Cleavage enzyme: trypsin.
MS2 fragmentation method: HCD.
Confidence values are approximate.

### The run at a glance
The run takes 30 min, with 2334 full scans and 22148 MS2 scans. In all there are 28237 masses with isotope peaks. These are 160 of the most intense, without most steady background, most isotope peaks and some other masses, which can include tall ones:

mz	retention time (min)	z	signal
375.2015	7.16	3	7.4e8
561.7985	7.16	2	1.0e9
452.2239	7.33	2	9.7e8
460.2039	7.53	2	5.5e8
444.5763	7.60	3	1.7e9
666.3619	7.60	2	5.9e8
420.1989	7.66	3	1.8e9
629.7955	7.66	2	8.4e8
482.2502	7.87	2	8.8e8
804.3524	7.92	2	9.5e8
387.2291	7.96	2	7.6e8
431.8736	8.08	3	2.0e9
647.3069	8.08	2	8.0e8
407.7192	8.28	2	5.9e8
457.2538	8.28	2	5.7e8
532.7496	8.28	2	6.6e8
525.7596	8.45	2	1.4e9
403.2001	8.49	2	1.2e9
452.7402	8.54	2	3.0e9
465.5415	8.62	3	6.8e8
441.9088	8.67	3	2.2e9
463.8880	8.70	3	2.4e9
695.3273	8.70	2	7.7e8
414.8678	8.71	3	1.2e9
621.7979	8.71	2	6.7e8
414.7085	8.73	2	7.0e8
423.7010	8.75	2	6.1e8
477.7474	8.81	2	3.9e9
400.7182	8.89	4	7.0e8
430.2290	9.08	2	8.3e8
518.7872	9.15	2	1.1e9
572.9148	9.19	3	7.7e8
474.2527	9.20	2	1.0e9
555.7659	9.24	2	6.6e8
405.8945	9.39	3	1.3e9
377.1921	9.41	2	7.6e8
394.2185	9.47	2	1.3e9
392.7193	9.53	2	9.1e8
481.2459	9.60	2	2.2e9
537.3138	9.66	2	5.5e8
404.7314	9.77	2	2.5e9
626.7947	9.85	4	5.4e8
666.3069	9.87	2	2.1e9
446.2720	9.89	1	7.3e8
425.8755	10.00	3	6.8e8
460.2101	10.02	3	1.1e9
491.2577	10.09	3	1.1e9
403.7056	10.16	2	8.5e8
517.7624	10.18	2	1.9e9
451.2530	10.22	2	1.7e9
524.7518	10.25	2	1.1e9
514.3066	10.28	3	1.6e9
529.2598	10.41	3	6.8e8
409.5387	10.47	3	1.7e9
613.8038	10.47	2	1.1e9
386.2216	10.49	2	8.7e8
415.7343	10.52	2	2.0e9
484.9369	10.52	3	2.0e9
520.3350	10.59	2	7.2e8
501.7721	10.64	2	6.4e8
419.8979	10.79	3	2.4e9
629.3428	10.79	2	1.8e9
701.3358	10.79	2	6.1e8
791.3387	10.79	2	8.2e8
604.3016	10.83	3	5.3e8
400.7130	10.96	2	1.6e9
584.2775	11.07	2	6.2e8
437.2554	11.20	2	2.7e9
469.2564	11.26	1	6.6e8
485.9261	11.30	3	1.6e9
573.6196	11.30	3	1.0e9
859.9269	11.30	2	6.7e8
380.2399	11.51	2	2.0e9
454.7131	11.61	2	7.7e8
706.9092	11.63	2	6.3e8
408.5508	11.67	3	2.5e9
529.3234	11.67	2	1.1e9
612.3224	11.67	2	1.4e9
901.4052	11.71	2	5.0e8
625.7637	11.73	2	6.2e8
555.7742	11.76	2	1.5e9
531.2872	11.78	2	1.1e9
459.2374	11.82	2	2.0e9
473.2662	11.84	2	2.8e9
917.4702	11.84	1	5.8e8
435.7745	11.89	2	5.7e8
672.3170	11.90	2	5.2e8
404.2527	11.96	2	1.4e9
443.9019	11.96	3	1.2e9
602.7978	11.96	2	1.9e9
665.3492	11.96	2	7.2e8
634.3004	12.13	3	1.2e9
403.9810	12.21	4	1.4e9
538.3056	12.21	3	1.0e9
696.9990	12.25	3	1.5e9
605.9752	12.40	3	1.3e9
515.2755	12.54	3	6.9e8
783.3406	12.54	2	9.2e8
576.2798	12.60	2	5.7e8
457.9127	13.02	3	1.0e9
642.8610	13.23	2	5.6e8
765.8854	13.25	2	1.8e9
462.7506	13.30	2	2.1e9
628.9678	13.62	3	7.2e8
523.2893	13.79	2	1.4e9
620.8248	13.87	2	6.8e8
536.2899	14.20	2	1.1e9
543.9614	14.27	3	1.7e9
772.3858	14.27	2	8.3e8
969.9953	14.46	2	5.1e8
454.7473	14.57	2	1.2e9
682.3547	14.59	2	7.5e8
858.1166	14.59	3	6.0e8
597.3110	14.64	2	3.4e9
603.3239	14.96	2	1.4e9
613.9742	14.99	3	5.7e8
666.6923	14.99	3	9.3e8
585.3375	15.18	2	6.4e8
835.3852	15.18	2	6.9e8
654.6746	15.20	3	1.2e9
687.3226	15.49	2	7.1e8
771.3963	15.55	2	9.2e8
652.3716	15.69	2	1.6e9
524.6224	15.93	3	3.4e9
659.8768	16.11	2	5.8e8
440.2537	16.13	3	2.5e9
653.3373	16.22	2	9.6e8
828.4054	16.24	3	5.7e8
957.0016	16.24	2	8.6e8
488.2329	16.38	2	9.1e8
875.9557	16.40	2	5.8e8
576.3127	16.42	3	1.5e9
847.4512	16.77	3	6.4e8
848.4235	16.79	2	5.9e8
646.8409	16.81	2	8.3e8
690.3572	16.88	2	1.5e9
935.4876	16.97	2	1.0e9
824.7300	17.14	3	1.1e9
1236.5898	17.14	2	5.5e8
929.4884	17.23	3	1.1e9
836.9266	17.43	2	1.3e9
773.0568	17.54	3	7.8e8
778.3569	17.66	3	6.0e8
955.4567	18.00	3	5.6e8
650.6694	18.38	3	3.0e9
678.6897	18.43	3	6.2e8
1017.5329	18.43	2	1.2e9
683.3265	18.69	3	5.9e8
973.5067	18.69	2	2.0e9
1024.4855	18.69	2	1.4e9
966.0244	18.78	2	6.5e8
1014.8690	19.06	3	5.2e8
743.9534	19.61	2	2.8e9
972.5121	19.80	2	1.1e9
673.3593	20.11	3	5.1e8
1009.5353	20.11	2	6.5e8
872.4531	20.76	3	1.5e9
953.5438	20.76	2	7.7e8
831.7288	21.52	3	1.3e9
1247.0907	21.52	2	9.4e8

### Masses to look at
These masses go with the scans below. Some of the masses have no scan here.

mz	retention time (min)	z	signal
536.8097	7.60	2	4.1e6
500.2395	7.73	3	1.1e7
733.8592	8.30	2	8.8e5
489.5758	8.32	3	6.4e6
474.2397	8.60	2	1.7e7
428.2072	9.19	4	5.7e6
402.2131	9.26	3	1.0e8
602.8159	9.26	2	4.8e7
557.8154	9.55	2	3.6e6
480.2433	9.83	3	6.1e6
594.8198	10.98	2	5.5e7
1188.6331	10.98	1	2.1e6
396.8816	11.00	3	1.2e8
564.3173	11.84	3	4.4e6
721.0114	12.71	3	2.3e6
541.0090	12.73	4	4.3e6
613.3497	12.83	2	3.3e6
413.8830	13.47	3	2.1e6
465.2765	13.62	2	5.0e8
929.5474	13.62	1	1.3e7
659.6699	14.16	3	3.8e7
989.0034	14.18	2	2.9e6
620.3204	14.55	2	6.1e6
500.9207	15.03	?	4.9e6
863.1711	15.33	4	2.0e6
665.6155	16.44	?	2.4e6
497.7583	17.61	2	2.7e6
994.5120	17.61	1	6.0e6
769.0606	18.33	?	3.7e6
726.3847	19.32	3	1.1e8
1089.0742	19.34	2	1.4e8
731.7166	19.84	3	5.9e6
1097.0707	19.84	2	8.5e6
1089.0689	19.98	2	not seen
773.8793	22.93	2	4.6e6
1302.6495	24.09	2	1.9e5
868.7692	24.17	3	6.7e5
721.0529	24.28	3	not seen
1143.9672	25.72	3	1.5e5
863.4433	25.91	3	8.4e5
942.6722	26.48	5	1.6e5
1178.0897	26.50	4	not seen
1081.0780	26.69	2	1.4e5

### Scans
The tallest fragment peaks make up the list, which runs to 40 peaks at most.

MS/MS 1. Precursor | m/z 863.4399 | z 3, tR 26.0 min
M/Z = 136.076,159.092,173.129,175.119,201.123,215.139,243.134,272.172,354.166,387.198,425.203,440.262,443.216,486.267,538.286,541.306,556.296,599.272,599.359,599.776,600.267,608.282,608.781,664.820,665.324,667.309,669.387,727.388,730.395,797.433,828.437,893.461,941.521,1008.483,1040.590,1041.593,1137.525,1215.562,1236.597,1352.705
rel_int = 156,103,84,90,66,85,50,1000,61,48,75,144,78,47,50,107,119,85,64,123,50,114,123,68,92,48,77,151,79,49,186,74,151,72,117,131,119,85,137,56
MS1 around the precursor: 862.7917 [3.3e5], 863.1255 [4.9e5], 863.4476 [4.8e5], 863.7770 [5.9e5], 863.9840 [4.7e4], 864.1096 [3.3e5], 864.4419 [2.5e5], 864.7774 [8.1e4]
Rank 1: ELEALIQNLDNVVEDYMLVDPR (confident)
Ions assigned: 136.076 (Imm-Y); 175.119 (y1); 215.139 (a2); 243.134 (b2); 272.172 (y2); 354.166 (b3-H2O); 387.198 (y3); 425.203 (b4-H2O); 443.216 (b4); 486.267 (y4); 538.286 (b5-H2O); 556.296 (b5); 599.359 (y5); 669.387 (b6); 730.395 (y6); 797.433 (b7); 893.461 (y7); 1008.483 (y8); 1137.525 (y9); 1236.597 (y10); 1352.705 (b12)
Further peaks fit a co-eluting peptide: SIPPYNTEVTETTIVITWTPAPR (3+), giving 201.123 (b2); 440.262 (y4); 541.306 (y5); 727.388 (y6); 828.437 (y7); 941.521 (y8); 1040.590 (y9)

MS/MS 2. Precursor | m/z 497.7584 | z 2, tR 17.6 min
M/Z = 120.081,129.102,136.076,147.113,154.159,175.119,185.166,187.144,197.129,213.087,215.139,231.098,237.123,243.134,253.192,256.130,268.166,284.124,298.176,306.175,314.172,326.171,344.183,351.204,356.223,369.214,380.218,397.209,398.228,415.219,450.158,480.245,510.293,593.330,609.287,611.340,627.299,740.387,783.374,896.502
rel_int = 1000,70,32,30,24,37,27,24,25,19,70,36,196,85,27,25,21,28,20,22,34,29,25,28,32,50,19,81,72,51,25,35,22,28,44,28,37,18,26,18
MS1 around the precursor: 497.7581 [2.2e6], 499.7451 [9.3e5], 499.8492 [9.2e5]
Rank 1: LEATITEFA (confident)
Ions assigned: 120.081 (Imm-F); 213.087 (internal TE-H2O); 215.139 (a2); 231.098 (internal TE); 237.123 (y2); 243.134 (b2); 314.172 (b3); 326.171 (internal ITE-H2O); 344.183 (internal ITE); 397.209 (b4-H2O); 415.219 (b4); 510.293 (b5-H2O); 611.340 (b6-H2O); 740.387 (b7-H2O)

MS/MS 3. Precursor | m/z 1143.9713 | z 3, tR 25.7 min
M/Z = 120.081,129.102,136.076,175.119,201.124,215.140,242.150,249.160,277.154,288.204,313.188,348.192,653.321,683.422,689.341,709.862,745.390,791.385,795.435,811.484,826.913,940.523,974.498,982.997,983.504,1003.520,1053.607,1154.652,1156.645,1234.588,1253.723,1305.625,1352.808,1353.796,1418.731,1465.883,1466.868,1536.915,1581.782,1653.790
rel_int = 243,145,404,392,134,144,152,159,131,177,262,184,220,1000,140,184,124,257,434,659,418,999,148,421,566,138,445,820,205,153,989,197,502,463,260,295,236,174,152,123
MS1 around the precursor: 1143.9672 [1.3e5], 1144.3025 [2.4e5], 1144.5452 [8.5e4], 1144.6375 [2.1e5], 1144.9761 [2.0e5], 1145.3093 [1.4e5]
Rank 1: YLSDEQKELQALYALQALVVTLEQPANLLR (probable)
Ions assigned: 136.076 (Imm-Y); 175.119 (y1); 201.124 (internal LS); 215.140 (internal TL); 242.150 (internal LQ); 249.160 (a2); 277.154 (b2); 288.204 (y2); 313.188 (internal LQA); 348.192 (internal ALY); 653.321 (b11²⁺); 683.422 (y6); 709.862 (b12²⁺); 791.385 (b13²⁺); 811.484 (y7); 826.913 (b14²⁺); 940.523 (y8); 974.498 (b17-NH3²⁺); 982.997 (b17²⁺); 983.504 (b17²⁺+i); 1053.607 (y9); 1154.652 (y10); 1234.588 (b10); 1253.723 (y11); 1305.625 (b11); 1352.808 (y12); 1418.731 (b12); 1465.883 (y13); 1536.915 (y14); 1581.782 (b13)

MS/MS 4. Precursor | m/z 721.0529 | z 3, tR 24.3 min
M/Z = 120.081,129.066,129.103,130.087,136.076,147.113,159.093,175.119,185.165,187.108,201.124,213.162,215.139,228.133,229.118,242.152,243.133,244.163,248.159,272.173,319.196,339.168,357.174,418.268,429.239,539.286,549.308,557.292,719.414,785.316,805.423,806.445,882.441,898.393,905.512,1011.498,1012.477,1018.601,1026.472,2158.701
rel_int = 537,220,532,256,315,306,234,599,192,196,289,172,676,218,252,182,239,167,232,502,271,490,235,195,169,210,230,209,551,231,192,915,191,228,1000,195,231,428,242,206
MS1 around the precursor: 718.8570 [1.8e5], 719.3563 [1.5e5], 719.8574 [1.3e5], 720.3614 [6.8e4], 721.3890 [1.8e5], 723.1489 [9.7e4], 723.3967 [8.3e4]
Rank 1: EINLSPDSTSVIVSGLMVATK (confident)
Ions assigned: 129.103 (y1-H2O); 130.087 (y1-NH3); 147.113 (y1); 185.165 (internal VI-CO); 187.108 (internal SV); 201.124 (y4-NH3²⁺); 213.162 (internal VI); 215.139 (a2); 228.133 (internal IN); 243.133 (b2); 248.159 (y2); 319.196 (y3); 339.168 (b3-H2O); 357.174 (b3); 418.268 (y4); 539.286 (b5-H2O); 549.308 (y5); 557.292 (b5); 719.414 (y7); 806.445 (y8); 905.512 (y9); 1018.601 (y10); 1026.472 (b10-H2O)

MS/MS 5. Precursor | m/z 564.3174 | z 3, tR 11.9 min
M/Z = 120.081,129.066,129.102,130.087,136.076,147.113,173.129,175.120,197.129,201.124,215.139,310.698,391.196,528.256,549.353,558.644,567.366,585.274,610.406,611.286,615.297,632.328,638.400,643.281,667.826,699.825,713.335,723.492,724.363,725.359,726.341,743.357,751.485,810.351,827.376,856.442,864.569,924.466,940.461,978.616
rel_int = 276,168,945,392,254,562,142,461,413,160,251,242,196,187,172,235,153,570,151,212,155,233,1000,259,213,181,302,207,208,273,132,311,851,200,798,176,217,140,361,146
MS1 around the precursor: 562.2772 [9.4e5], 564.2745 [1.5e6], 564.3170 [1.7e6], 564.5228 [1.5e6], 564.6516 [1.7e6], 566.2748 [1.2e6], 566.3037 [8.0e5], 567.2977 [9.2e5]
Rank 1: RVPLTALLNQGHSER (confident)
Ions assigned: 120.081 (b2-NH3²⁺); 175.120 (y1); 197.129 (internal VP); 215.139 (internal LT); 310.698 (b6-H2O²⁺); 391.196 (y3); 528.256 (y4); 549.353 (b5-H2O); 558.644 (precursor-NH3³⁺); 567.366 (b5); 585.274 (y5); 610.406 (a6); 638.400 (b6); 713.335 (y6); 723.492 (a7); 751.485 (b7); 810.351 (y7-NH3); 827.376 (y7); 864.569 (b8); 940.461 (y8); 978.616 (b9)

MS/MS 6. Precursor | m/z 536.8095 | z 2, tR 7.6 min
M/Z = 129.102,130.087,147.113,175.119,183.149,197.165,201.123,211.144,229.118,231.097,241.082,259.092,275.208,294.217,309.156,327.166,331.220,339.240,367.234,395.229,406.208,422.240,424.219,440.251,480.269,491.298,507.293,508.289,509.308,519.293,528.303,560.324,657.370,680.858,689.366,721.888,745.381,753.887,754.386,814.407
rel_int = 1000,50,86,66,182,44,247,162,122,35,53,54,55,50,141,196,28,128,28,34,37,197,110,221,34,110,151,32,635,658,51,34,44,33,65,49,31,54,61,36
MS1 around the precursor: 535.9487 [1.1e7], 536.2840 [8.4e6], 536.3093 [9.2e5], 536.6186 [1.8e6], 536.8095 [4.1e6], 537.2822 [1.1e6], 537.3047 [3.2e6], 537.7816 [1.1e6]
Rank 1: LKEEIERR (possible)
Ions assigned: 175.119 (y1); 331.220 (y2); 480.269 (y7²⁺); 528.303 (precursor-NH3²⁺); 814.407 (y6-NH3)

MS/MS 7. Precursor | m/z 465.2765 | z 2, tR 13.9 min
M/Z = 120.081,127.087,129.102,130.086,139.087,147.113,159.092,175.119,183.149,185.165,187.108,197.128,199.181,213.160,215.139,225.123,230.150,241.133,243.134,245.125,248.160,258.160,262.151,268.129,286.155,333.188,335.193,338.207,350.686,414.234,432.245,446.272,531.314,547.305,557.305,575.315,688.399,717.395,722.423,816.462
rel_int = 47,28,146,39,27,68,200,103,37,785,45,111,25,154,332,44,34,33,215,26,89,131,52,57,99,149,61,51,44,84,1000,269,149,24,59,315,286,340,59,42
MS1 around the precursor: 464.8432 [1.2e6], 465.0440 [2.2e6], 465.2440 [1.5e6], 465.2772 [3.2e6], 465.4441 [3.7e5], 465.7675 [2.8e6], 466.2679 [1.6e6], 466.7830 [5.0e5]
Rank 1: LVWVPSTK (confident)
Ions assigned: 129.102 (y1-H2O); 130.086 (y1-NH3); 147.113 (y1); 159.092 (Imm-W); 185.165 (a2); 197.128 (internal VP); 213.160 (b2); 230.150 (y2-H2O); 248.160 (y2); 258.160 (internal VW-CO); 286.155 (internal VW); 335.193 (y3); 350.686 (y6-NH3²⁺); 414.234 (y4-H2O); 432.245 (y4); 531.314 (y5); 717.395 (y6); 816.462 (y7)

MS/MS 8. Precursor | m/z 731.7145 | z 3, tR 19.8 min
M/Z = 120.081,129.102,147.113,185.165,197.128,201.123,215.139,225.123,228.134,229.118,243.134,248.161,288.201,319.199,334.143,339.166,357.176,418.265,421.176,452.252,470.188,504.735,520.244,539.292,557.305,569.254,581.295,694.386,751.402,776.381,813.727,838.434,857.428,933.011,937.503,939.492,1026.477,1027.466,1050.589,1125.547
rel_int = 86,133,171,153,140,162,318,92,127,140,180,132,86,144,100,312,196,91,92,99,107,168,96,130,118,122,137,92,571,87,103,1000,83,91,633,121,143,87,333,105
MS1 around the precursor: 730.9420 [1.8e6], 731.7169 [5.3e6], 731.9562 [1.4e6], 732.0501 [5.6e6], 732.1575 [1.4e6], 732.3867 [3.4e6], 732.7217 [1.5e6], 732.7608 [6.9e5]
Compared with scan 4, this peptide measures about 31.98 Da heavier. Recurring here: that scan's b2, b3, y1, y2, y3 and y4. Moved by the same mass: scan 4's y5 to 581.295, y7 to 751.402, y8 to 838.434, y9 to 937.503, y10 to 1050.589.
Rank 1: EINLSPDSTSVIVSGLM[Dioxidation]VATK (probable)
Ions assigned: 129.102 (y1-H2O); 147.113 (y1); 201.123 (y4-NH3²⁺); 215.139 (a2); 225.123 (b2-H2O); 228.134 (internal IN); 243.134 (b2); 248.161 (y2); 319.199 (y3); 334.143 (internal GLM[Dioxidation]); 339.166 (b3-H2O); 357.176 (b3); 418.265 (y4); 421.176 (internal SGLM[Dioxidation]); 452.252 (b4-H2O); 581.295 (y5); 694.386 (y6); 751.402 (y7); 838.434 (y8); 937.503 (y9); 1026.477 (b10-H2O); 1027.466 (b10-NH3); 1050.589 (y10); 1125.547 (b11-H2O)

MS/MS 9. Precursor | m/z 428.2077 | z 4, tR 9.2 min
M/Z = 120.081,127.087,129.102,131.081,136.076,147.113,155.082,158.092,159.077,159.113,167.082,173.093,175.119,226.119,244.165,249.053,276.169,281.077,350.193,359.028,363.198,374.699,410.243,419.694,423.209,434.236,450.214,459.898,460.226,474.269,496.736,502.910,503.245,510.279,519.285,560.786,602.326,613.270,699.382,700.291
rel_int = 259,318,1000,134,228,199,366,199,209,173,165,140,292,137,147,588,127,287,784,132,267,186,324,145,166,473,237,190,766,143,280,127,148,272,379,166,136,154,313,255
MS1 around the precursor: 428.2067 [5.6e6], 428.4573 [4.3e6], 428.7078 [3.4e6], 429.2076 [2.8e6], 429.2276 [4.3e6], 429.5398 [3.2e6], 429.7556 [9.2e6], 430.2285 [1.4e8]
Rank 1: NAEQFKDQ[Deamidated]ADKASTR (likely); or N[Deamidated]AEQFKDQADKASTR (unlikely)
Ions assigned (first sequence): 120.081 (Imm-F); 158.092 (a2); 175.119 (y1); 276.169 (y2); 363.198 (y3); 374.699 (y7²⁺); 423.209 (y11³⁺); 434.236 (y4); 496.736 (y9²⁺); 560.786 (y10²⁺)

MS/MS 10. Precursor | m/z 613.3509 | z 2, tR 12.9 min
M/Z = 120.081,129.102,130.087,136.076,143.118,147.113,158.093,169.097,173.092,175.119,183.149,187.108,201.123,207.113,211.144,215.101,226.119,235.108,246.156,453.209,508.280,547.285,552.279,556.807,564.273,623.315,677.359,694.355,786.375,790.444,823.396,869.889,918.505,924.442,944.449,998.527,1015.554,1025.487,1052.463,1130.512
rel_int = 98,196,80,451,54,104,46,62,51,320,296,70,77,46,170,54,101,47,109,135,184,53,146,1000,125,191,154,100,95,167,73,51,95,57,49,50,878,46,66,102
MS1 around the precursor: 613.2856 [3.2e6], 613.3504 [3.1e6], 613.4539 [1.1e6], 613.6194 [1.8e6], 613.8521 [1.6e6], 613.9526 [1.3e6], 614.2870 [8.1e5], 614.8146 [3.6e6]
Rank 1: LPPQLLSTSNR (confident)
Ions assigned: 158.093 (y1-NH3); 175.119 (y1); 183.149 (a2); 201.123 (internal LS); 211.144 (b2); 226.119 (internal PQ); 508.280 (y9²⁺); 556.807 (y10²⁺); 564.273 (y5); 677.359 (y6); 790.444 (y7); 918.505 (y8); 998.527 (y9-NH3); 1015.554 (y9)
Further peaks fit a co-eluting peptide: VDLQDHGESAYAVYDR (3+), giving 215.101 (b2); 453.209 (y3); 552.279 (y4); 623.315 (y5); 786.375 (y6); 944.449 (y8); 1052.463 (b10); 1130.512 (y10)

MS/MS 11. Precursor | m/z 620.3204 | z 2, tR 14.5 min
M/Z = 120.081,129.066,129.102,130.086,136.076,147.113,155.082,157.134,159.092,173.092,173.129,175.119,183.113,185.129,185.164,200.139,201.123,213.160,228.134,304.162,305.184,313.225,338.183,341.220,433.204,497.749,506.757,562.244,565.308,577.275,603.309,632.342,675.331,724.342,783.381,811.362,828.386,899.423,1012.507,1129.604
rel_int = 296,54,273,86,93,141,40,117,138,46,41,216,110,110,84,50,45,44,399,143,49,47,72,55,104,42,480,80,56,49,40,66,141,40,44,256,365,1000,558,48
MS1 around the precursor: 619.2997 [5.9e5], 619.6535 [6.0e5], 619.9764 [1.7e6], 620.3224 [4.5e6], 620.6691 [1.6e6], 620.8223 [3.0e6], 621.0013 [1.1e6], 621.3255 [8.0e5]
Rank 1: AGVLAH[Oxidation]LEEER (probable)
Ions assigned: 129.066 (b2); 157.134 (internal LA-CO); 175.119 (y1); 185.129 (internal LA); 185.164 (internal VL-CO); 200.139 (a3); 213.160 (internal VL); 228.134 (b3); 304.162 (y2); 313.225 (a4); 338.183 (internal LAH[Oxidation]); 341.220 (b4); 433.204 (y3); 497.749 (y8-H2O²⁺); 506.757 (y8²⁺); 562.244 (y4); 565.308 (b6); 675.331 (y5); 811.362 (y6-NH3); 828.386 (y6); 899.423 (y7); 1012.507 (y8)

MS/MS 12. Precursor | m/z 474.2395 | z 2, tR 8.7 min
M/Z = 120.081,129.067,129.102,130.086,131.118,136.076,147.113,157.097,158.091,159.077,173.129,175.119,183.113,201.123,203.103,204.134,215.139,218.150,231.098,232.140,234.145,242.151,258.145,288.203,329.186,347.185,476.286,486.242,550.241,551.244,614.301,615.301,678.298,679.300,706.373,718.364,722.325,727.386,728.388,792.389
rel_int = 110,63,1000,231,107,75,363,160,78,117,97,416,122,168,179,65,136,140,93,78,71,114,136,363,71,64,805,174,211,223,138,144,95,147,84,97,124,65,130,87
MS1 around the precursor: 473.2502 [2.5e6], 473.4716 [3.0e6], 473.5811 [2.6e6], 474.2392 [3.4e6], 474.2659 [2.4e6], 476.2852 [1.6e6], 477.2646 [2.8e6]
Rank 1: GVLQGM[Oxidation]NGR (confident)
Ions assigned: 129.102 (a2); 157.097 (b2); 158.091 (y1-NH3); 175.119 (y1); 232.140 (y2); 486.242 (y5-CH4SO); 550.241 (y5); 614.301 (y6-CH4SO); 678.298 (y6); 727.386 (y7-CH4SO)

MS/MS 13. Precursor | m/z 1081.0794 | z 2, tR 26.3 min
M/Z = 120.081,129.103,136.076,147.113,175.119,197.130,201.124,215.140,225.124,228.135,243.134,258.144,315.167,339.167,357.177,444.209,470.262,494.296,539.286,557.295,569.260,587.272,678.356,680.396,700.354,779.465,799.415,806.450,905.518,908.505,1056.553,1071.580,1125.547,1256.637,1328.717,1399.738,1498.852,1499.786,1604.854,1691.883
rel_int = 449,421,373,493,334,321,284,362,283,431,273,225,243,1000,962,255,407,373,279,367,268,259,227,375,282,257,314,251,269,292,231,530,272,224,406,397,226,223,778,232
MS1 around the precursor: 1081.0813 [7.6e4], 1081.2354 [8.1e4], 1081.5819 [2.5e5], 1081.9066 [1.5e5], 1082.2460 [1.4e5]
Same neutral mass as scan 4, in a different charge state, but 2 min later. Recurring here: scan 4's b2, b3, b5, y1, y8 and y9.
Rank 1: EINLSPDSTSVIVSGLMVATK (probable)
Ions assigned: 129.103 (y1-H2O); 147.113 (y1); 201.124 (internal LS); 215.140 (a2); 225.124 (b2-H2O); 228.135 (internal IN); 243.134 (b2); 258.144 (internal SGL); 315.167 (internal NLS); 339.167 (b3-H2O); 357.177 (b3); 470.262 (b4); 539.286 (b5-H2O); 557.295 (b5); 587.272 (internal PDSTSV); 806.450 (y8); 905.518 (y9); 1125.547 (b11-H2O); 1256.637 (b12); 1604.854 (y16); 1691.883 (y17)

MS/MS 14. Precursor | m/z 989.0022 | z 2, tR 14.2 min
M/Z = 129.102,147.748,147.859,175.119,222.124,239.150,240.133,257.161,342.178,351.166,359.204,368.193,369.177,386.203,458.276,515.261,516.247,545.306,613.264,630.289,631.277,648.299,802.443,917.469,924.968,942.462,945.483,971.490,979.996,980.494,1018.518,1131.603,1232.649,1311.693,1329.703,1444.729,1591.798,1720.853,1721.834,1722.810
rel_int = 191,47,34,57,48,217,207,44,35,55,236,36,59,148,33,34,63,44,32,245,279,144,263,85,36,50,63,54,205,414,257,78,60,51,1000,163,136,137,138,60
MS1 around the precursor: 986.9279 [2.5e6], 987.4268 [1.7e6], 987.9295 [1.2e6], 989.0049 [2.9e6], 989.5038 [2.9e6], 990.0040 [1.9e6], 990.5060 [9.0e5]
Rank 1: QKEFDPTITDGSLSVPSR (confident)
Ions assigned: 175.119 (y1); 239.150 (b2-H2O); 240.133 (b2-NH3); 257.161 (b2); 342.178 (y3-NH3); 359.204 (y3); 368.193 (b3-H2O); 369.177 (b3-NH3); 386.203 (b3); 458.276 (y4); 515.261 (b4-H2O); 516.247 (b4-NH3); 545.306 (y5); 630.289 (b5-H2O); 631.277 (b5-NH3); 648.299 (b5); 802.443 (y8); 917.469 (y9); 924.968 (y17²⁺); 942.462 (b8-NH3); 979.996 (precursor-H2O²⁺); 980.494 (precursor-NH3²⁺); 1018.518 (y10); 1131.603 (y11); 1232.649 (y12); 1311.693 (y13-H2O); 1329.703 (y13); 1444.729 (y14); 1591.798 (y15); 1720.853 (y16)

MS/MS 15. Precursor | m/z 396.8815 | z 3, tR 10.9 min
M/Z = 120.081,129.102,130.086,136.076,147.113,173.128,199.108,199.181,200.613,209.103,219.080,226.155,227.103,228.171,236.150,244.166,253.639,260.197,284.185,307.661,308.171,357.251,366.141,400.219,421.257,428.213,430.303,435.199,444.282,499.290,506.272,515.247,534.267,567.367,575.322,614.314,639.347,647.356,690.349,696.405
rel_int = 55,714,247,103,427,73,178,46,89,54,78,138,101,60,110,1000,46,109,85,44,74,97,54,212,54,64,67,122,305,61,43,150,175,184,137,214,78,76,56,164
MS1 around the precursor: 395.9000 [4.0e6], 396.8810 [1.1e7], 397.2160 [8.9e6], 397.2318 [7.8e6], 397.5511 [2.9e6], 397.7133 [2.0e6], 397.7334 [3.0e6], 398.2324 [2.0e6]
Rank 1: VKGDVDMSLPK (confident)
Ions assigned: 129.102 (y1-H2O); 130.086 (y1-NH3); 147.113 (y1); 200.613 (b4²⁺); 219.080 (internal MS); 226.155 (y2-H2O); 228.171 (b2); 244.166 (y2); 307.661 (b6²⁺); 357.251 (y3); 400.219 (b4); 444.282 (y4); 499.290 (b5); 575.322 (y5); 614.314 (b6); 690.349 (y6)

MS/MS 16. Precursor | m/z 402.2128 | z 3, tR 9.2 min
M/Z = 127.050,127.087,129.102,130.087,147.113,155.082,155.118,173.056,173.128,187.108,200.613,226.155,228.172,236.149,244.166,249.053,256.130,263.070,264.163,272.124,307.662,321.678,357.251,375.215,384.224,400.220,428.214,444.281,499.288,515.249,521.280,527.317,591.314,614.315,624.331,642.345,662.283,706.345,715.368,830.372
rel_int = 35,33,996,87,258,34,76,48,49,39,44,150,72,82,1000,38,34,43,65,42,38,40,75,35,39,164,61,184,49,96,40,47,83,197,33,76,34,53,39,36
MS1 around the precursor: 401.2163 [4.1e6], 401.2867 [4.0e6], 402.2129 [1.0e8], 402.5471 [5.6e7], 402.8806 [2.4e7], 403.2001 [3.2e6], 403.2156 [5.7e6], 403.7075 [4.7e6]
Compared with scan 15, the neutral mass is about 15.99 Da heavier. Recurring here: that scan's b4²⁺, b5, b6, b6²⁺, y1, y2, y3 and y4. Shifted by that mass: scan 15's y5 to 591.314, y6 to 706.345.
Rank 1: VKGDVDM[Oxidation]SLPK (confident)
Ions assigned: 129.102 (y1-H2O); 130.087 (y1-NH3); 147.113 (y1); 173.056 (internal GD); 200.613 (b4²⁺); 226.155 (y2-H2O); 228.172 (b2); 244.166 (y2); 263.070 (internal DM[Oxidation]); 272.124 (internal GDV); 307.662 (b6²⁺); 357.251 (y3); 400.220 (b4); 444.281 (y4); 499.288 (b5); 527.317 (y5-CH4SO); 591.314 (y5); 614.315 (b6); 642.345 (y6-CH4SO); 706.345 (y6); 830.372 (b8-H2O)

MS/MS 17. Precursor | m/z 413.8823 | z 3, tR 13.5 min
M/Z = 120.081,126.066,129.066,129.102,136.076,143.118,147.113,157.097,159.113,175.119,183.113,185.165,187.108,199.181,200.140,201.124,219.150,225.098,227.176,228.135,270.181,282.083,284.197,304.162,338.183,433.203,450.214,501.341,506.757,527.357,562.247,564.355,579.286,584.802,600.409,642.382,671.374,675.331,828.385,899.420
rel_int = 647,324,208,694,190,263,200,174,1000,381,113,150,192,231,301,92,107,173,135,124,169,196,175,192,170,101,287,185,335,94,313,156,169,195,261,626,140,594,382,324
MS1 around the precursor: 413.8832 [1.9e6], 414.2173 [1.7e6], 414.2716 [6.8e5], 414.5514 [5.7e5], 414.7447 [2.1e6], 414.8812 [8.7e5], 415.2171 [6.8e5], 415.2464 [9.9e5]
Same neutral mass as scan 11, at another charge. The peaks in common include scan 11's y1, y2, y3, y4, y5, y6, y7 and y8²⁺.
Rank 1: AGVLAH[Oxidation]LEEER (probable)
Ions assigned: 129.066 (b2); 175.119 (y1); 200.140 (a3); 228.135 (b3); 270.181 (internal GVL); 284.197 (internal VLA); 304.162 (y2); 338.183 (internal LAH[Oxidation]); 433.203 (y3); 450.214 (y7²⁺); 506.757 (y8²⁺); 562.247 (y4); 584.802 (y10²⁺); 675.331 (y5); 828.385 (y6); 899.420 (y7)

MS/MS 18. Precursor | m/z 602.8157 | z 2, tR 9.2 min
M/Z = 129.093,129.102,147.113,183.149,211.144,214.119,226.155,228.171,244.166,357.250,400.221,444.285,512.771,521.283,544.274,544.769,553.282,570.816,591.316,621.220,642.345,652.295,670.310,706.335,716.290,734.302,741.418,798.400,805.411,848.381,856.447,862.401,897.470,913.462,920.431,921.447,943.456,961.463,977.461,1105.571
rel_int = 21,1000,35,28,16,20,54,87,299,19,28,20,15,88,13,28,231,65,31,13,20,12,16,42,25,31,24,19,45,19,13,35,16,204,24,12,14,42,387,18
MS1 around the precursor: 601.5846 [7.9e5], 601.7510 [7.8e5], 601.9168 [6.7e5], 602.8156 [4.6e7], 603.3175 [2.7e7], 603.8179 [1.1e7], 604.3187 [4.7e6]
The same neutral mass as scan 16, at another charge and at about the same time. Recurring here: that scan's b2, b4, y1, y2, y3, y4, y5 and y6.
Rank 1: VKGDVDM[Oxidation]SLPK (confident)
Ions assigned: 129.102 (y1-H2O); 147.113 (y1); 211.144 (b2-NH3); 226.155 (y2-H2O); 228.171 (b2); 244.166 (y2); 357.250 (y3); 400.221 (b4); 444.285 (y4); 521.283 (y10-CH4SO²⁺); 544.274 (y10-H2O²⁺); 544.769 (y10-NH3²⁺); 553.282 (y10²⁺); 570.816 (precursor-CH4SO²⁺); 591.316 (y5); 642.345 (y6-CH4SO); 706.335 (y6); 741.418 (y7-CH4SO); 805.411 (y7); 848.381 (b8); 856.447 (y8-CH4SO); 897.470 (b9-CH4SO); 913.462 (y9-CH4SO); 920.431 (y8); 943.456 (b9-H2O); 961.463 (b9); 977.461 (y9); 1105.571 (y10)

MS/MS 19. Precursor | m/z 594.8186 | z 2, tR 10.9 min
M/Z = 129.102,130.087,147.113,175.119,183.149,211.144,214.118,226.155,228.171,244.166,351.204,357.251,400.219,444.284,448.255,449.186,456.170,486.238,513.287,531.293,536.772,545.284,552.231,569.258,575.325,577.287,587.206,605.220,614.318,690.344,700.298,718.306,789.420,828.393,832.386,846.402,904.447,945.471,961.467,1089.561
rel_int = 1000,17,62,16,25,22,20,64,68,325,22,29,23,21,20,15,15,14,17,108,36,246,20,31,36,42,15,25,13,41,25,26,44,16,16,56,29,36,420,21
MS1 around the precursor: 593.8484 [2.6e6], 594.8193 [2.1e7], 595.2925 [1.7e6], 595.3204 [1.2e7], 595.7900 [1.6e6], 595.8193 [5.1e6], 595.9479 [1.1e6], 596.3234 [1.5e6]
Same neutral mass as scan 15, at another charge and at about the same time. Shared peaks include that scan's b4, b6, y1, y2, y3, y4, y5 and y6.
Rank 1: VKGDVDMSLPK (confident)
Ions assigned: 129.102 (y1-H2O); 130.087 (y1-NH3); 147.113 (y1); 211.144 (b2-NH3); 226.155 (y2-H2O); 228.171 (b2); 244.166 (y2); 357.251 (y3); 400.219 (b4); 444.284 (y4); 536.772 (y10-NH3²⁺); 545.284 (y10²⁺); 575.325 (y5); 614.318 (b6); 690.344 (y6); 789.420 (y7); 832.386 (b8); 904.447 (y8); 945.471 (b9); 961.467 (y9); 1089.561 (y10)

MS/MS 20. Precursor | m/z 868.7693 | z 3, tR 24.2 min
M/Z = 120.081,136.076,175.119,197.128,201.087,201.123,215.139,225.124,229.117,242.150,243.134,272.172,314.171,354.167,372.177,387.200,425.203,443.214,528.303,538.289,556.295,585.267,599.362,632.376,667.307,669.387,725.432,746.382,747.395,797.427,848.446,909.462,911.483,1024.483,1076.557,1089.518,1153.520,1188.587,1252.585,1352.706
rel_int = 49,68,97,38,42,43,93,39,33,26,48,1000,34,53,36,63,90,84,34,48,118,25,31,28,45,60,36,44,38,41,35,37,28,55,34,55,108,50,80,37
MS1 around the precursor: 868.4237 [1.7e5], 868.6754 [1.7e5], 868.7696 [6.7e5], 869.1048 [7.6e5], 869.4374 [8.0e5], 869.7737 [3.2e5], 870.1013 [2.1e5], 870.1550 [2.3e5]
Against scan 1, this peptide measures about 15.99 Da heavier. The peaks in common include scan 1's b5, b6, b7, b12, y1, y2, y3 and y5. Shifted by that mass: scan 1's y6 to 746.382, y7 to 909.462, y8 to 1024.483, y9 to 1153.520, y10 to 1252.585.
Rank 1: ELEALIQNLDNVVEDYM[Oxidation]LVDPR (confident)
Ions assigned: 136.076 (Imm-Y); 175.119 (y1); 201.087 (internal EA); 201.123 (internal LD-CO); 215.139 (a2); 225.124 (b2-H2O); 229.117 (internal LD); 242.150 (internal IQ); 243.134 (b2); 272.172 (y2); 314.171 (internal LEA); 354.167 (b3-H2O); 372.177 (b3); 387.200 (y3); 425.203 (b4-H2O); 443.214 (b4); 528.303 (a5); 538.289 (b5-H2O); 556.295 (b5); 599.362 (y5); 669.387 (b6); 746.382 (y6); 797.427 (b7); 909.462 (y7); 911.483 (b8); 1024.483 (y8); 1089.518 (y9-CH4SO); 1153.520 (y9); 1188.587 (y10-CH4SO); 1252.585 (y10); 1352.706 (b12)

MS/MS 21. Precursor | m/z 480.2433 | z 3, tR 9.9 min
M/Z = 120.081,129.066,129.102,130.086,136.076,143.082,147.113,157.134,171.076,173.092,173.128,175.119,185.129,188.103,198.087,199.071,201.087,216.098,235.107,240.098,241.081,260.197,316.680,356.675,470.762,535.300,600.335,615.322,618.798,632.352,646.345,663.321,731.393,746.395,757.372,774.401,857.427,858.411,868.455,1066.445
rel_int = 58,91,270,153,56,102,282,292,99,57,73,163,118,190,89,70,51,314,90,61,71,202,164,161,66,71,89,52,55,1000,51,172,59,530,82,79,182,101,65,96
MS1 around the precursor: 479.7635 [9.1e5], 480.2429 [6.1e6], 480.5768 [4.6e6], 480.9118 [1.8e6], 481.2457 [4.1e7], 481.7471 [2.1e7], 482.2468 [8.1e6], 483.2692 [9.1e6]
Rank 1: IAEQEHVQEDLK (confident)
Ions assigned: 129.102 (y1-H2O); 130.086 (y1-NH3); 147.113 (y1); 157.134 (a2); 185.129 (b2); 260.197 (y2); 618.798 (y10-H2O²⁺); 663.321 (y11²⁺); 731.393 (y6); 868.455 (y7)

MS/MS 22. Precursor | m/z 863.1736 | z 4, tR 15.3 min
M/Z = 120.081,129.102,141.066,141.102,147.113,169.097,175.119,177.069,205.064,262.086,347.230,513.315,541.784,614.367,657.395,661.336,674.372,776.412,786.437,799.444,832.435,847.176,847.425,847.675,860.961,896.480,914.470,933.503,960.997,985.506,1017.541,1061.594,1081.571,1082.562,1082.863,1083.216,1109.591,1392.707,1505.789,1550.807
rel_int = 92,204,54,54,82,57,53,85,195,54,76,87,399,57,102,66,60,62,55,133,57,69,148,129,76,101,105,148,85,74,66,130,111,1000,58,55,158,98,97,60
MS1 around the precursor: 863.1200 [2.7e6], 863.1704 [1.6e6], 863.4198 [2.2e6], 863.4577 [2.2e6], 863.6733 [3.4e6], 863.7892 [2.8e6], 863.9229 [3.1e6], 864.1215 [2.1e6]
Rank 1: M[Oxidation]GGGSTEIHAQMPSLEAGLSTSDIKFEGPGVSLK selected as M+2 (possible); or M[Oxidation]GGGSTEIHAQ[Deamidated]MPSLEAGLSTSDIKFEGPGVSLK selected as M+1 (unlikely)
Ions assigned (first sequence): 120.081 (Imm-F); 129.102 (y1-H2O); 141.066 (b2-CH4SO); 147.113 (y1); 177.069 (a2); 205.064 (b2); 262.086 (b3); 347.230 (y3); 657.395 (y7); 786.437 (y8); 933.503 (y9); 1061.594 (y10)

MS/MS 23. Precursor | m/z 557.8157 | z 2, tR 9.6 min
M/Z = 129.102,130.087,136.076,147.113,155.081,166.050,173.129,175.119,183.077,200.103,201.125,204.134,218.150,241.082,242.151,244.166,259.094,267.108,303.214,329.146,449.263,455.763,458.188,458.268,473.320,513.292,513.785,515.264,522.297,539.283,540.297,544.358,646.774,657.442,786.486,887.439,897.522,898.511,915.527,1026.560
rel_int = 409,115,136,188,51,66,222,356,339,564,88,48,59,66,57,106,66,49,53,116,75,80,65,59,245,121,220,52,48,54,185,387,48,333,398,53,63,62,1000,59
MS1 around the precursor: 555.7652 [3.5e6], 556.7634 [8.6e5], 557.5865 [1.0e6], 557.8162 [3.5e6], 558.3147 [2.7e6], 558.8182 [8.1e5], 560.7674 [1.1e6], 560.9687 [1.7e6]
Rank 1: AQEELAGLKR (confident)
Ions assigned: 175.119 (y1); 183.077 (b2-NH3); 200.103 (b2); 241.082 (internal EE-H2O); 242.151 (internal LAG); 259.094 (internal EE); 303.214 (y2); 329.146 (b3); 449.263 (y8-H2O²⁺); 458.188 (b4); 458.268 (y8²⁺); 473.320 (y4); 513.292 (y9-H2O²⁺); 513.785 (y9-NH3²⁺); 522.297 (y9²⁺); 544.358 (y5); 657.442 (y6); 786.486 (y7); 897.522 (y8-H2O); 915.527 (y8); 1026.560 (y9-NH3)

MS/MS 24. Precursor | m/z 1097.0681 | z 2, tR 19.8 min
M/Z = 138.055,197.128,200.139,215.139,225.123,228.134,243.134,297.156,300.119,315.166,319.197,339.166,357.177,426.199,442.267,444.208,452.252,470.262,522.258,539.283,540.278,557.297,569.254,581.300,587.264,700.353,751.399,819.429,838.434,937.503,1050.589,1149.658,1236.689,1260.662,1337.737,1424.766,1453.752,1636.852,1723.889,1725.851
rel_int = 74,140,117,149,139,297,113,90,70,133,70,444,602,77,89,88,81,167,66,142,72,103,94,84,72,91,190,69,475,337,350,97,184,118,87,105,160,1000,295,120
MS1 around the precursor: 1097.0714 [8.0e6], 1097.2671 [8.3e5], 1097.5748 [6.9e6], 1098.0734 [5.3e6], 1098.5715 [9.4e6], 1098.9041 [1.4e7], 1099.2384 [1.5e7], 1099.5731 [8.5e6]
Same neutral mass as scan 8, in a different charge state and at about the same time. Shared peaks include that scan's b2, b3, y3, y5, y7, y8, y9 and y10.
Rank 1: EINLSPDSTSVIVSGLM[Dioxidation]VATK (probable)
Ions assigned: 200.139 (internal IN-CO); 215.139 (a2); 225.123 (b2-H2O); 228.134 (internal IN); 243.134 (b2); 297.156 (internal NLS-H2O); 300.119 (internal SPD); 315.166 (internal NLS); 319.197 (y3); 339.166 (b3-H2O); 357.177 (b3); 442.267 (a4); 452.252 (b4-H2O); 470.262 (b4); 539.283 (b5-H2O); 557.297 (b5); 581.300 (y5); 751.399 (y7); 838.434 (y8); 937.503 (y9); 1050.589 (y10); 1149.658 (y11); 1236.689 (y12); 1337.737 (y13); 1424.766 (y14); 1636.852 (y16); 1723.889 (y17)

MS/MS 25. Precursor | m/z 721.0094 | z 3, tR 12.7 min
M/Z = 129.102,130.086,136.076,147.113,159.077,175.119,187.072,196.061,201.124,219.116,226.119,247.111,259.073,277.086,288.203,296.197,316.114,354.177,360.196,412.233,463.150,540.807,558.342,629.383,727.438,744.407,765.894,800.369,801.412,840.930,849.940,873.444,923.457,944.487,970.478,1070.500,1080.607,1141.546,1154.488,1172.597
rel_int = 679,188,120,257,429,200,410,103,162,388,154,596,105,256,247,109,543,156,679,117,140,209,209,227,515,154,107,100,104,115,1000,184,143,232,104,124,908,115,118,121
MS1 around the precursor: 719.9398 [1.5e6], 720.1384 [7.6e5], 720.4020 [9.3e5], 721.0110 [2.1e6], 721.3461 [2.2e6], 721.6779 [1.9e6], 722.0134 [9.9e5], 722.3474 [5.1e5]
Rank 1: DAEM[Oxidation]PATEKDLAEDAPWKK (confident)
Ions assigned: 129.102 (y1-H2O); 130.086 (y1-NH3); 147.113 (y1); 159.077 (a2); 187.072 (b2); 259.073 (internal EM[Oxidation]-H2O); 277.086 (internal EM[Oxidation]); 316.114 (b3); 412.233 (internal PWK); 463.150 (b4); 558.342 (y4); 629.383 (y5); 744.407 (y6); 765.894 (y13²⁺); 801.412 (y14²⁺); 840.930 (y15-H2O²⁺); 849.940 (y15²⁺); 873.444 (y7); 923.457 (y16²⁺); 944.487 (y8); 1172.597 (y10)

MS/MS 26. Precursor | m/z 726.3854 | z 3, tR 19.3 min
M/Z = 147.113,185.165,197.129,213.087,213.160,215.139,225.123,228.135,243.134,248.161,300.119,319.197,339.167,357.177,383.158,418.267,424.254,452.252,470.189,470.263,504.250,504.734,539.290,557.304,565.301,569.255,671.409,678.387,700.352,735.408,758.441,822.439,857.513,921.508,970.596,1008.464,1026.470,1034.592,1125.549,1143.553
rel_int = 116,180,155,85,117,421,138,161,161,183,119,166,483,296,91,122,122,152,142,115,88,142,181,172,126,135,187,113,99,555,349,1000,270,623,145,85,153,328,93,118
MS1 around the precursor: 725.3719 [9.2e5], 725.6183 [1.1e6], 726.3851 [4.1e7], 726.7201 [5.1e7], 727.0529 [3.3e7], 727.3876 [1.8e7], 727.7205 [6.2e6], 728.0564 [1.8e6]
Relative to scan 13, the neutral mass is about 15.99 Da heavier. Shared peaks include scan 13's b2, b3, b4 and y1. Shifted by that mass: that scan's y8 to 822.439, y9 to 921.508.
Rank 1: EINLSPDSTSVIVSGLM[Oxidation]VATK (confident)
Ions assigned: 147.113 (y1); 185.165 (internal VI-CO); 213.087 (internal PD); 213.160 (internal VI); 215.139 (a2); 225.123 (b2-H2O); 228.135 (internal IN); 243.134 (b2); 248.161 (y2); 300.119 (internal SPD); 319.197 (y3); 339.167 (b3-H2O); 357.177 (b3); 418.267 (y4); 452.252 (b4-H2O); 470.263 (b4); 565.301 (y5); 671.409 (y7-CH4SO); 678.387 (y6); 735.408 (y7); 758.441 (y8-CH4SO); 822.439 (y8); 857.513 (y9-CH4SO); 921.508 (y9); 970.596 (y10-CH4SO); 1026.470 (b10-H2O); 1034.592 (y10); 1125.549 (b11-H2O); 1143.553 (b11)

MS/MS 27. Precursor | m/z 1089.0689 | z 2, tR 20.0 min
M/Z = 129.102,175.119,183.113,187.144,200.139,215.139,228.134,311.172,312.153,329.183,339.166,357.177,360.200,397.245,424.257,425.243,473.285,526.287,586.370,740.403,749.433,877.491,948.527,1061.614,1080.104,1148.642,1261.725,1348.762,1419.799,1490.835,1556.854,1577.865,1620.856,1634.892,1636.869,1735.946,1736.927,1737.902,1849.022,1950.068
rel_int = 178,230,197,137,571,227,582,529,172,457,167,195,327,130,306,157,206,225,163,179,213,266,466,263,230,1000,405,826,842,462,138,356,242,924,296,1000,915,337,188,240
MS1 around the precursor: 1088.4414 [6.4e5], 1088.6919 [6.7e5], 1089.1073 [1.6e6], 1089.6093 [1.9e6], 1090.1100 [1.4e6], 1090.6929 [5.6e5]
Rank 1: EINLSPDSTSVIVSGLM[Oxidation]VATK (possible); or TSPEEGATETILLLM[Oxidation]RMLR (unlikely)
Ions assigned (first sequence): 129.102 (y1-H2O); 215.139 (a2); 329.183 (a3); 339.166 (b3-H2O); 357.177 (b3); 1556.854 (y16-CH4SO); 1620.856 (y16)
Further peaks fit a co-eluting peptide: QVTITGSAASISLAQYLINAR (2+), giving 175.119 (y1); 228.134 (b2); 360.200 (y3); 473.285 (y4); 586.370 (y5); 749.433 (y6); 877.491 (y7); 948.527 (y8); 1061.614 (y9); 1148.642 (y10); 1261.725 (y11); 1348.762 (y12); 1419.799 (y13); 1490.835 (y14); 1577.865 (y15); 1634.892 (y16); 1849.022 (y18); 1950.068 (y19)

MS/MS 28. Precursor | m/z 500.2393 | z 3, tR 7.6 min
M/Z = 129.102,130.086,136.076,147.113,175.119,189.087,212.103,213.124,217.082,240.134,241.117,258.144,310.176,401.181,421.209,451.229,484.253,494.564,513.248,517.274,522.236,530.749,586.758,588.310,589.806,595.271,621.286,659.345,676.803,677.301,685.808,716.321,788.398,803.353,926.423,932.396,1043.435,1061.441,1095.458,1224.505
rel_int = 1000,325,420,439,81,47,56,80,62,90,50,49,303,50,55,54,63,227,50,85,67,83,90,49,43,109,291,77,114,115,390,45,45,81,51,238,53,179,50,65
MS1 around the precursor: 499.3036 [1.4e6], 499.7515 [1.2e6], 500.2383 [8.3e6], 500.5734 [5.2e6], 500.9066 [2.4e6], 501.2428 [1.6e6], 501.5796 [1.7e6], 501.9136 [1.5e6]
Rank 1: KESEVSREDEYK (confident)
Ions assigned: 129.102 (y1-H2O); 130.086 (y1-NH3); 136.076 (Imm-Y); 147.113 (y1); 189.087 (internal ES-CO); 217.082 (internal ES); 240.134 (b2-H2O); 241.117 (b2-NH3); 258.144 (b2); 310.176 (y2); 401.181 (internal RED); 421.209 (y3-H2O); 494.564 (precursor-NH3³⁺); 513.248 (y8²⁺); 522.236 (b9-NH3²⁺); 530.749 (b9²⁺); 586.758 (b10-NH3²⁺); 595.271 (b10²⁺); 621.286 (y10²⁺); 676.803 (b11²⁺); 677.301 (y11-NH3²⁺); 685.808 (y11²⁺); 926.423 (y7)

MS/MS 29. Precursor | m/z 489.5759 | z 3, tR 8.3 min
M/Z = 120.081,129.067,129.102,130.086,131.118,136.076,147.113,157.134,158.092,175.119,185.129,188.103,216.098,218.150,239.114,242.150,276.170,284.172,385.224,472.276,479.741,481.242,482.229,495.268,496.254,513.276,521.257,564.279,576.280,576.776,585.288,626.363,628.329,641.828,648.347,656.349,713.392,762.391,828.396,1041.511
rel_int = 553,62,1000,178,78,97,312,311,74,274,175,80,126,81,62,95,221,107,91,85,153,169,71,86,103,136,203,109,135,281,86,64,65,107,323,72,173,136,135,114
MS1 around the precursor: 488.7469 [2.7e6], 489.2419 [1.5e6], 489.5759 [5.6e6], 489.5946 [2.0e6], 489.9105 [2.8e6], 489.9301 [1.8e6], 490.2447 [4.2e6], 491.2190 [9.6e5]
Rank 1: FKM[Oxidation]PSM[Oxidation]SIQTHK (confident)
Ions assigned: 120.081 (Imm-F); 129.102 (y1-H2O); 130.086 (y1-NH3); 147.113 (y1); 276.170 (b2); 284.172 (y2); 385.224 (y3); 495.268 (y4-H2O); 496.254 (y4-NH3); 513.276 (y4); 626.363 (y5); 713.392 (y6)

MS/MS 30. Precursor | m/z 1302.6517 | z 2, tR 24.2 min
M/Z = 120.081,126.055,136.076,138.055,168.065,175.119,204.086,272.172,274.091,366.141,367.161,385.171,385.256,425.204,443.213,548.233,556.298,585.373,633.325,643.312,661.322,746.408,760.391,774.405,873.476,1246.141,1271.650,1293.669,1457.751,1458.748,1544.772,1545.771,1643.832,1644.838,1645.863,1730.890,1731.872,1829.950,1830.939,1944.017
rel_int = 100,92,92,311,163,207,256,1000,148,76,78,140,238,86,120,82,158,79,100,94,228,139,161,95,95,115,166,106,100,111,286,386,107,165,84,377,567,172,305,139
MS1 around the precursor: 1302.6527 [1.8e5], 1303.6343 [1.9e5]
Same neutral mass as scan 20, at another charge and at about the same time. Shared peaks include that scan's b4, b5, y1 and y2.
Rank 1: ELEALIQNLDNVVEDYM[Oxidation]LVDPR (possible)
Ions assigned: 136.076 (Imm-Y); 175.119 (y1); 272.172 (y2); 425.204 (b4-H2O); 443.213 (b4); 556.298 (b5)

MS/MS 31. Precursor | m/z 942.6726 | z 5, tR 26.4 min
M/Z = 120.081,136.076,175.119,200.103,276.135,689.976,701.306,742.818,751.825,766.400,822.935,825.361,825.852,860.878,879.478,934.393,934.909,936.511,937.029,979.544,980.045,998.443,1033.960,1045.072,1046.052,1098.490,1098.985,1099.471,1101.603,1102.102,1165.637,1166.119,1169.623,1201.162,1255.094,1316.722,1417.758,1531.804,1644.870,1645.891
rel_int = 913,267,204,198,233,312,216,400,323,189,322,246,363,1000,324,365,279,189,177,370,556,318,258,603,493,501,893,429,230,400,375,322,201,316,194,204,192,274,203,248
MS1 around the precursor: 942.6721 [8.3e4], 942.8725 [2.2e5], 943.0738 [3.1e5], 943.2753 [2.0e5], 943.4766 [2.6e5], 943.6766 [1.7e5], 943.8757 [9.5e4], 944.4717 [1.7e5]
Rank 1: PEEVHHGEEEVETFAFQAEIAQLMSLIINTFYSNKEIFLR (confident)
Ions assigned: 120.081 (Imm-F); 136.076 (Imm-Y); 175.119 (y1); 200.103 (internal QA); 276.135 (internal FQ); 701.306 (b12²⁺); 742.818 (b13-H2O²⁺); 751.825 (b13²⁺); 766.400 (y12²⁺); 822.935 (y13²⁺); 825.361 (b14²⁺); 860.878 (b15²⁺); 879.478 (y14²⁺); 934.393 (b16²⁺); 979.544 (y16²⁺); 980.045 (y16²⁺+i); 998.443 (b17²⁺); 1033.960 (b18²⁺); 1045.072 (y17²⁺); 1098.490 (b19²⁺); 1098.985 (b19²⁺+i); 1101.603 (y18²⁺); 1102.102 (y18²⁺+i); 1165.637 (y19²⁺); 1169.623 (y9); 1201.162 (y20²⁺); 1316.722 (y10); 1417.758 (y11); 1531.804 (y12); 1644.870 (y13); 1645.891 (y28-H2O²⁺)

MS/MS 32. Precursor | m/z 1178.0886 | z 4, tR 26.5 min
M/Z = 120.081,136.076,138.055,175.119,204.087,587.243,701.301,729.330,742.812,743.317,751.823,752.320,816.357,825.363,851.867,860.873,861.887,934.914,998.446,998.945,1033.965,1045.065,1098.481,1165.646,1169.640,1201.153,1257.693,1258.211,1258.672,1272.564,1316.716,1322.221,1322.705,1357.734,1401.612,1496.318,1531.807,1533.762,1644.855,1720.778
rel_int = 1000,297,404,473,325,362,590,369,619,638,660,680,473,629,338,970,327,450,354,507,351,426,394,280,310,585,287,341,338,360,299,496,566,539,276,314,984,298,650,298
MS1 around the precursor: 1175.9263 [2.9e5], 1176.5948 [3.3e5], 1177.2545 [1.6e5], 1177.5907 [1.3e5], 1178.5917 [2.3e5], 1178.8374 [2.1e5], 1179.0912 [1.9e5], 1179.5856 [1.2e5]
Same neutral mass as scan 31, in a different charge state and at about the same time. Recurring here: that scan's y1, y9, y10, y12, y13, y17²⁺, y19²⁺ and y20²⁺.
Rank 1: PEEVHHGEEEVETFAFQAEIAQLMSLIINTFYSNKEIFLR (probable)
Ions assigned: 120.081 (Imm-F); 136.076 (Imm-Y); 175.119 (y1); 587.243 (b10²⁺); 701.301 (b12²⁺); 729.330 (b6); 742.812 (b13-H2O²⁺); 743.317 (b13-H2O²⁺+i); 751.823 (b13²⁺); 752.320 (b13²⁺+i); 816.357 (b14-H2O²⁺); 825.363 (b14²⁺); 851.867 (b15-H2O²⁺); 860.873 (b15²⁺); 998.446 (b17²⁺); 998.945 (b17²⁺+i); 1033.965 (b18²⁺); 1045.065 (y17²⁺); 1098.481 (b19²⁺); 1165.646 (y19²⁺); 1169.640 (y9); 1201.153 (y20²⁺); 1257.693 (y21²⁺); 1272.564 (b11); 1316.716 (y10); 1322.221 (y22²⁺); 1357.734 (y23²⁺); 1401.612 (b12); 1531.807 (y12); 1644.855 (y13); 1720.778 (b15)

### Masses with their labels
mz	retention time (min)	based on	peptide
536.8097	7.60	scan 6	LKEEIERR (uncertain)
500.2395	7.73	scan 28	KESEVSREDEYK
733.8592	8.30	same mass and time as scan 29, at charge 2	FKM[Oxidation]PSM[Oxidation]SIQTHK
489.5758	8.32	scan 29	FKM[Oxidation]PSM[Oxidation]SIQTHK
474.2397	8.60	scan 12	GVLQGM[Oxidation]NGR
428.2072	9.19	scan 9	NAEQFKDQ[Deamidated]ADKASTR (site uncertain)
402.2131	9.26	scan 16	VKGDVDM[Oxidation]SLPK
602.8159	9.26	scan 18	VKGDVDM[Oxidation]SLPK
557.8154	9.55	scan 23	AQEELAGLKR
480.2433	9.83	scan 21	IAEQEHVQEDLK
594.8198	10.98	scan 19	VKGDVDMSLPK
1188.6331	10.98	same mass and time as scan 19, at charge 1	VKGDVDMSLPK
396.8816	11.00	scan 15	VKGDVDMSLPK
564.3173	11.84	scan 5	RVPLTALLNQGHSER
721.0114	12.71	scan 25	DAEM[Oxidation]PATEKDLAEDAPWKK
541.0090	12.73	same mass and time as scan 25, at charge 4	DAEM[Oxidation]PATEKDLAEDAPWKK
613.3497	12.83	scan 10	LPPQLLSTSNR
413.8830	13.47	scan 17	AGVLAH[Oxidation]LEEER
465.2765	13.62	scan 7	LVWVPSTK
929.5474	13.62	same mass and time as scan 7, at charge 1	LVWVPSTK
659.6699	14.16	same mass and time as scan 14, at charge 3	QKEFDPTITDGSLSVPSR
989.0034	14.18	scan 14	QKEFDPTITDGSLSVPSR
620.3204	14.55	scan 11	AGVLAH[Oxidation]LEEER
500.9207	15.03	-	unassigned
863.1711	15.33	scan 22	M[Oxidation]GGGSTEIHAQMPSLEAGLSTSDIKFEGPGVSLK selected as M+2 (only a guess)
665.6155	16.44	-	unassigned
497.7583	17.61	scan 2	LEATITEFA
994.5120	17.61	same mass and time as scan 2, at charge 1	LEATITEFA
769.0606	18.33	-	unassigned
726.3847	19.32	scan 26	EINLSPDSTSVIVSGLM[Oxidation]VATK
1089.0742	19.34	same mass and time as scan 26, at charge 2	EINLSPDSTSVIVSGLM[Oxidation]VATK
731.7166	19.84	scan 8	EINLSPDSTSVIVSGLM[Dioxidation]VATK
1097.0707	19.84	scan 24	EINLSPDSTSVIVSGLM[Dioxidation]VATK
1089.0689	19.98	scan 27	EINLSPDSTSVIVSGLM[Oxidation]VATK (uncertain)
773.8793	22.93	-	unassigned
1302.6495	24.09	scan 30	ELEALIQNLDNVVEDYM[Oxidation]LVDPR (uncertain)
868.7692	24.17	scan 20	ELEALIQNLDNVVEDYM[Oxidation]LVDPR
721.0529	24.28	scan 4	EINLSPDSTSVIVSGLMVATK
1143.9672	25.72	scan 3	YLSDEQKELQALYALQALVVTLEQPANLLR
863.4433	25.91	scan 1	ELEALIQNLDNVVEDYMLVDPR
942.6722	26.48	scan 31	PEEVHHGEEEVETFAFQAEIAQLMSLIINTFYSNKEIFLR
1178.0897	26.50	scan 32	PEEVHHGEEEVETFAFQAEIAQLMSLIINTFYSNKEIFLR
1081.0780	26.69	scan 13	EINLSPDSTSVIVSGLMVATK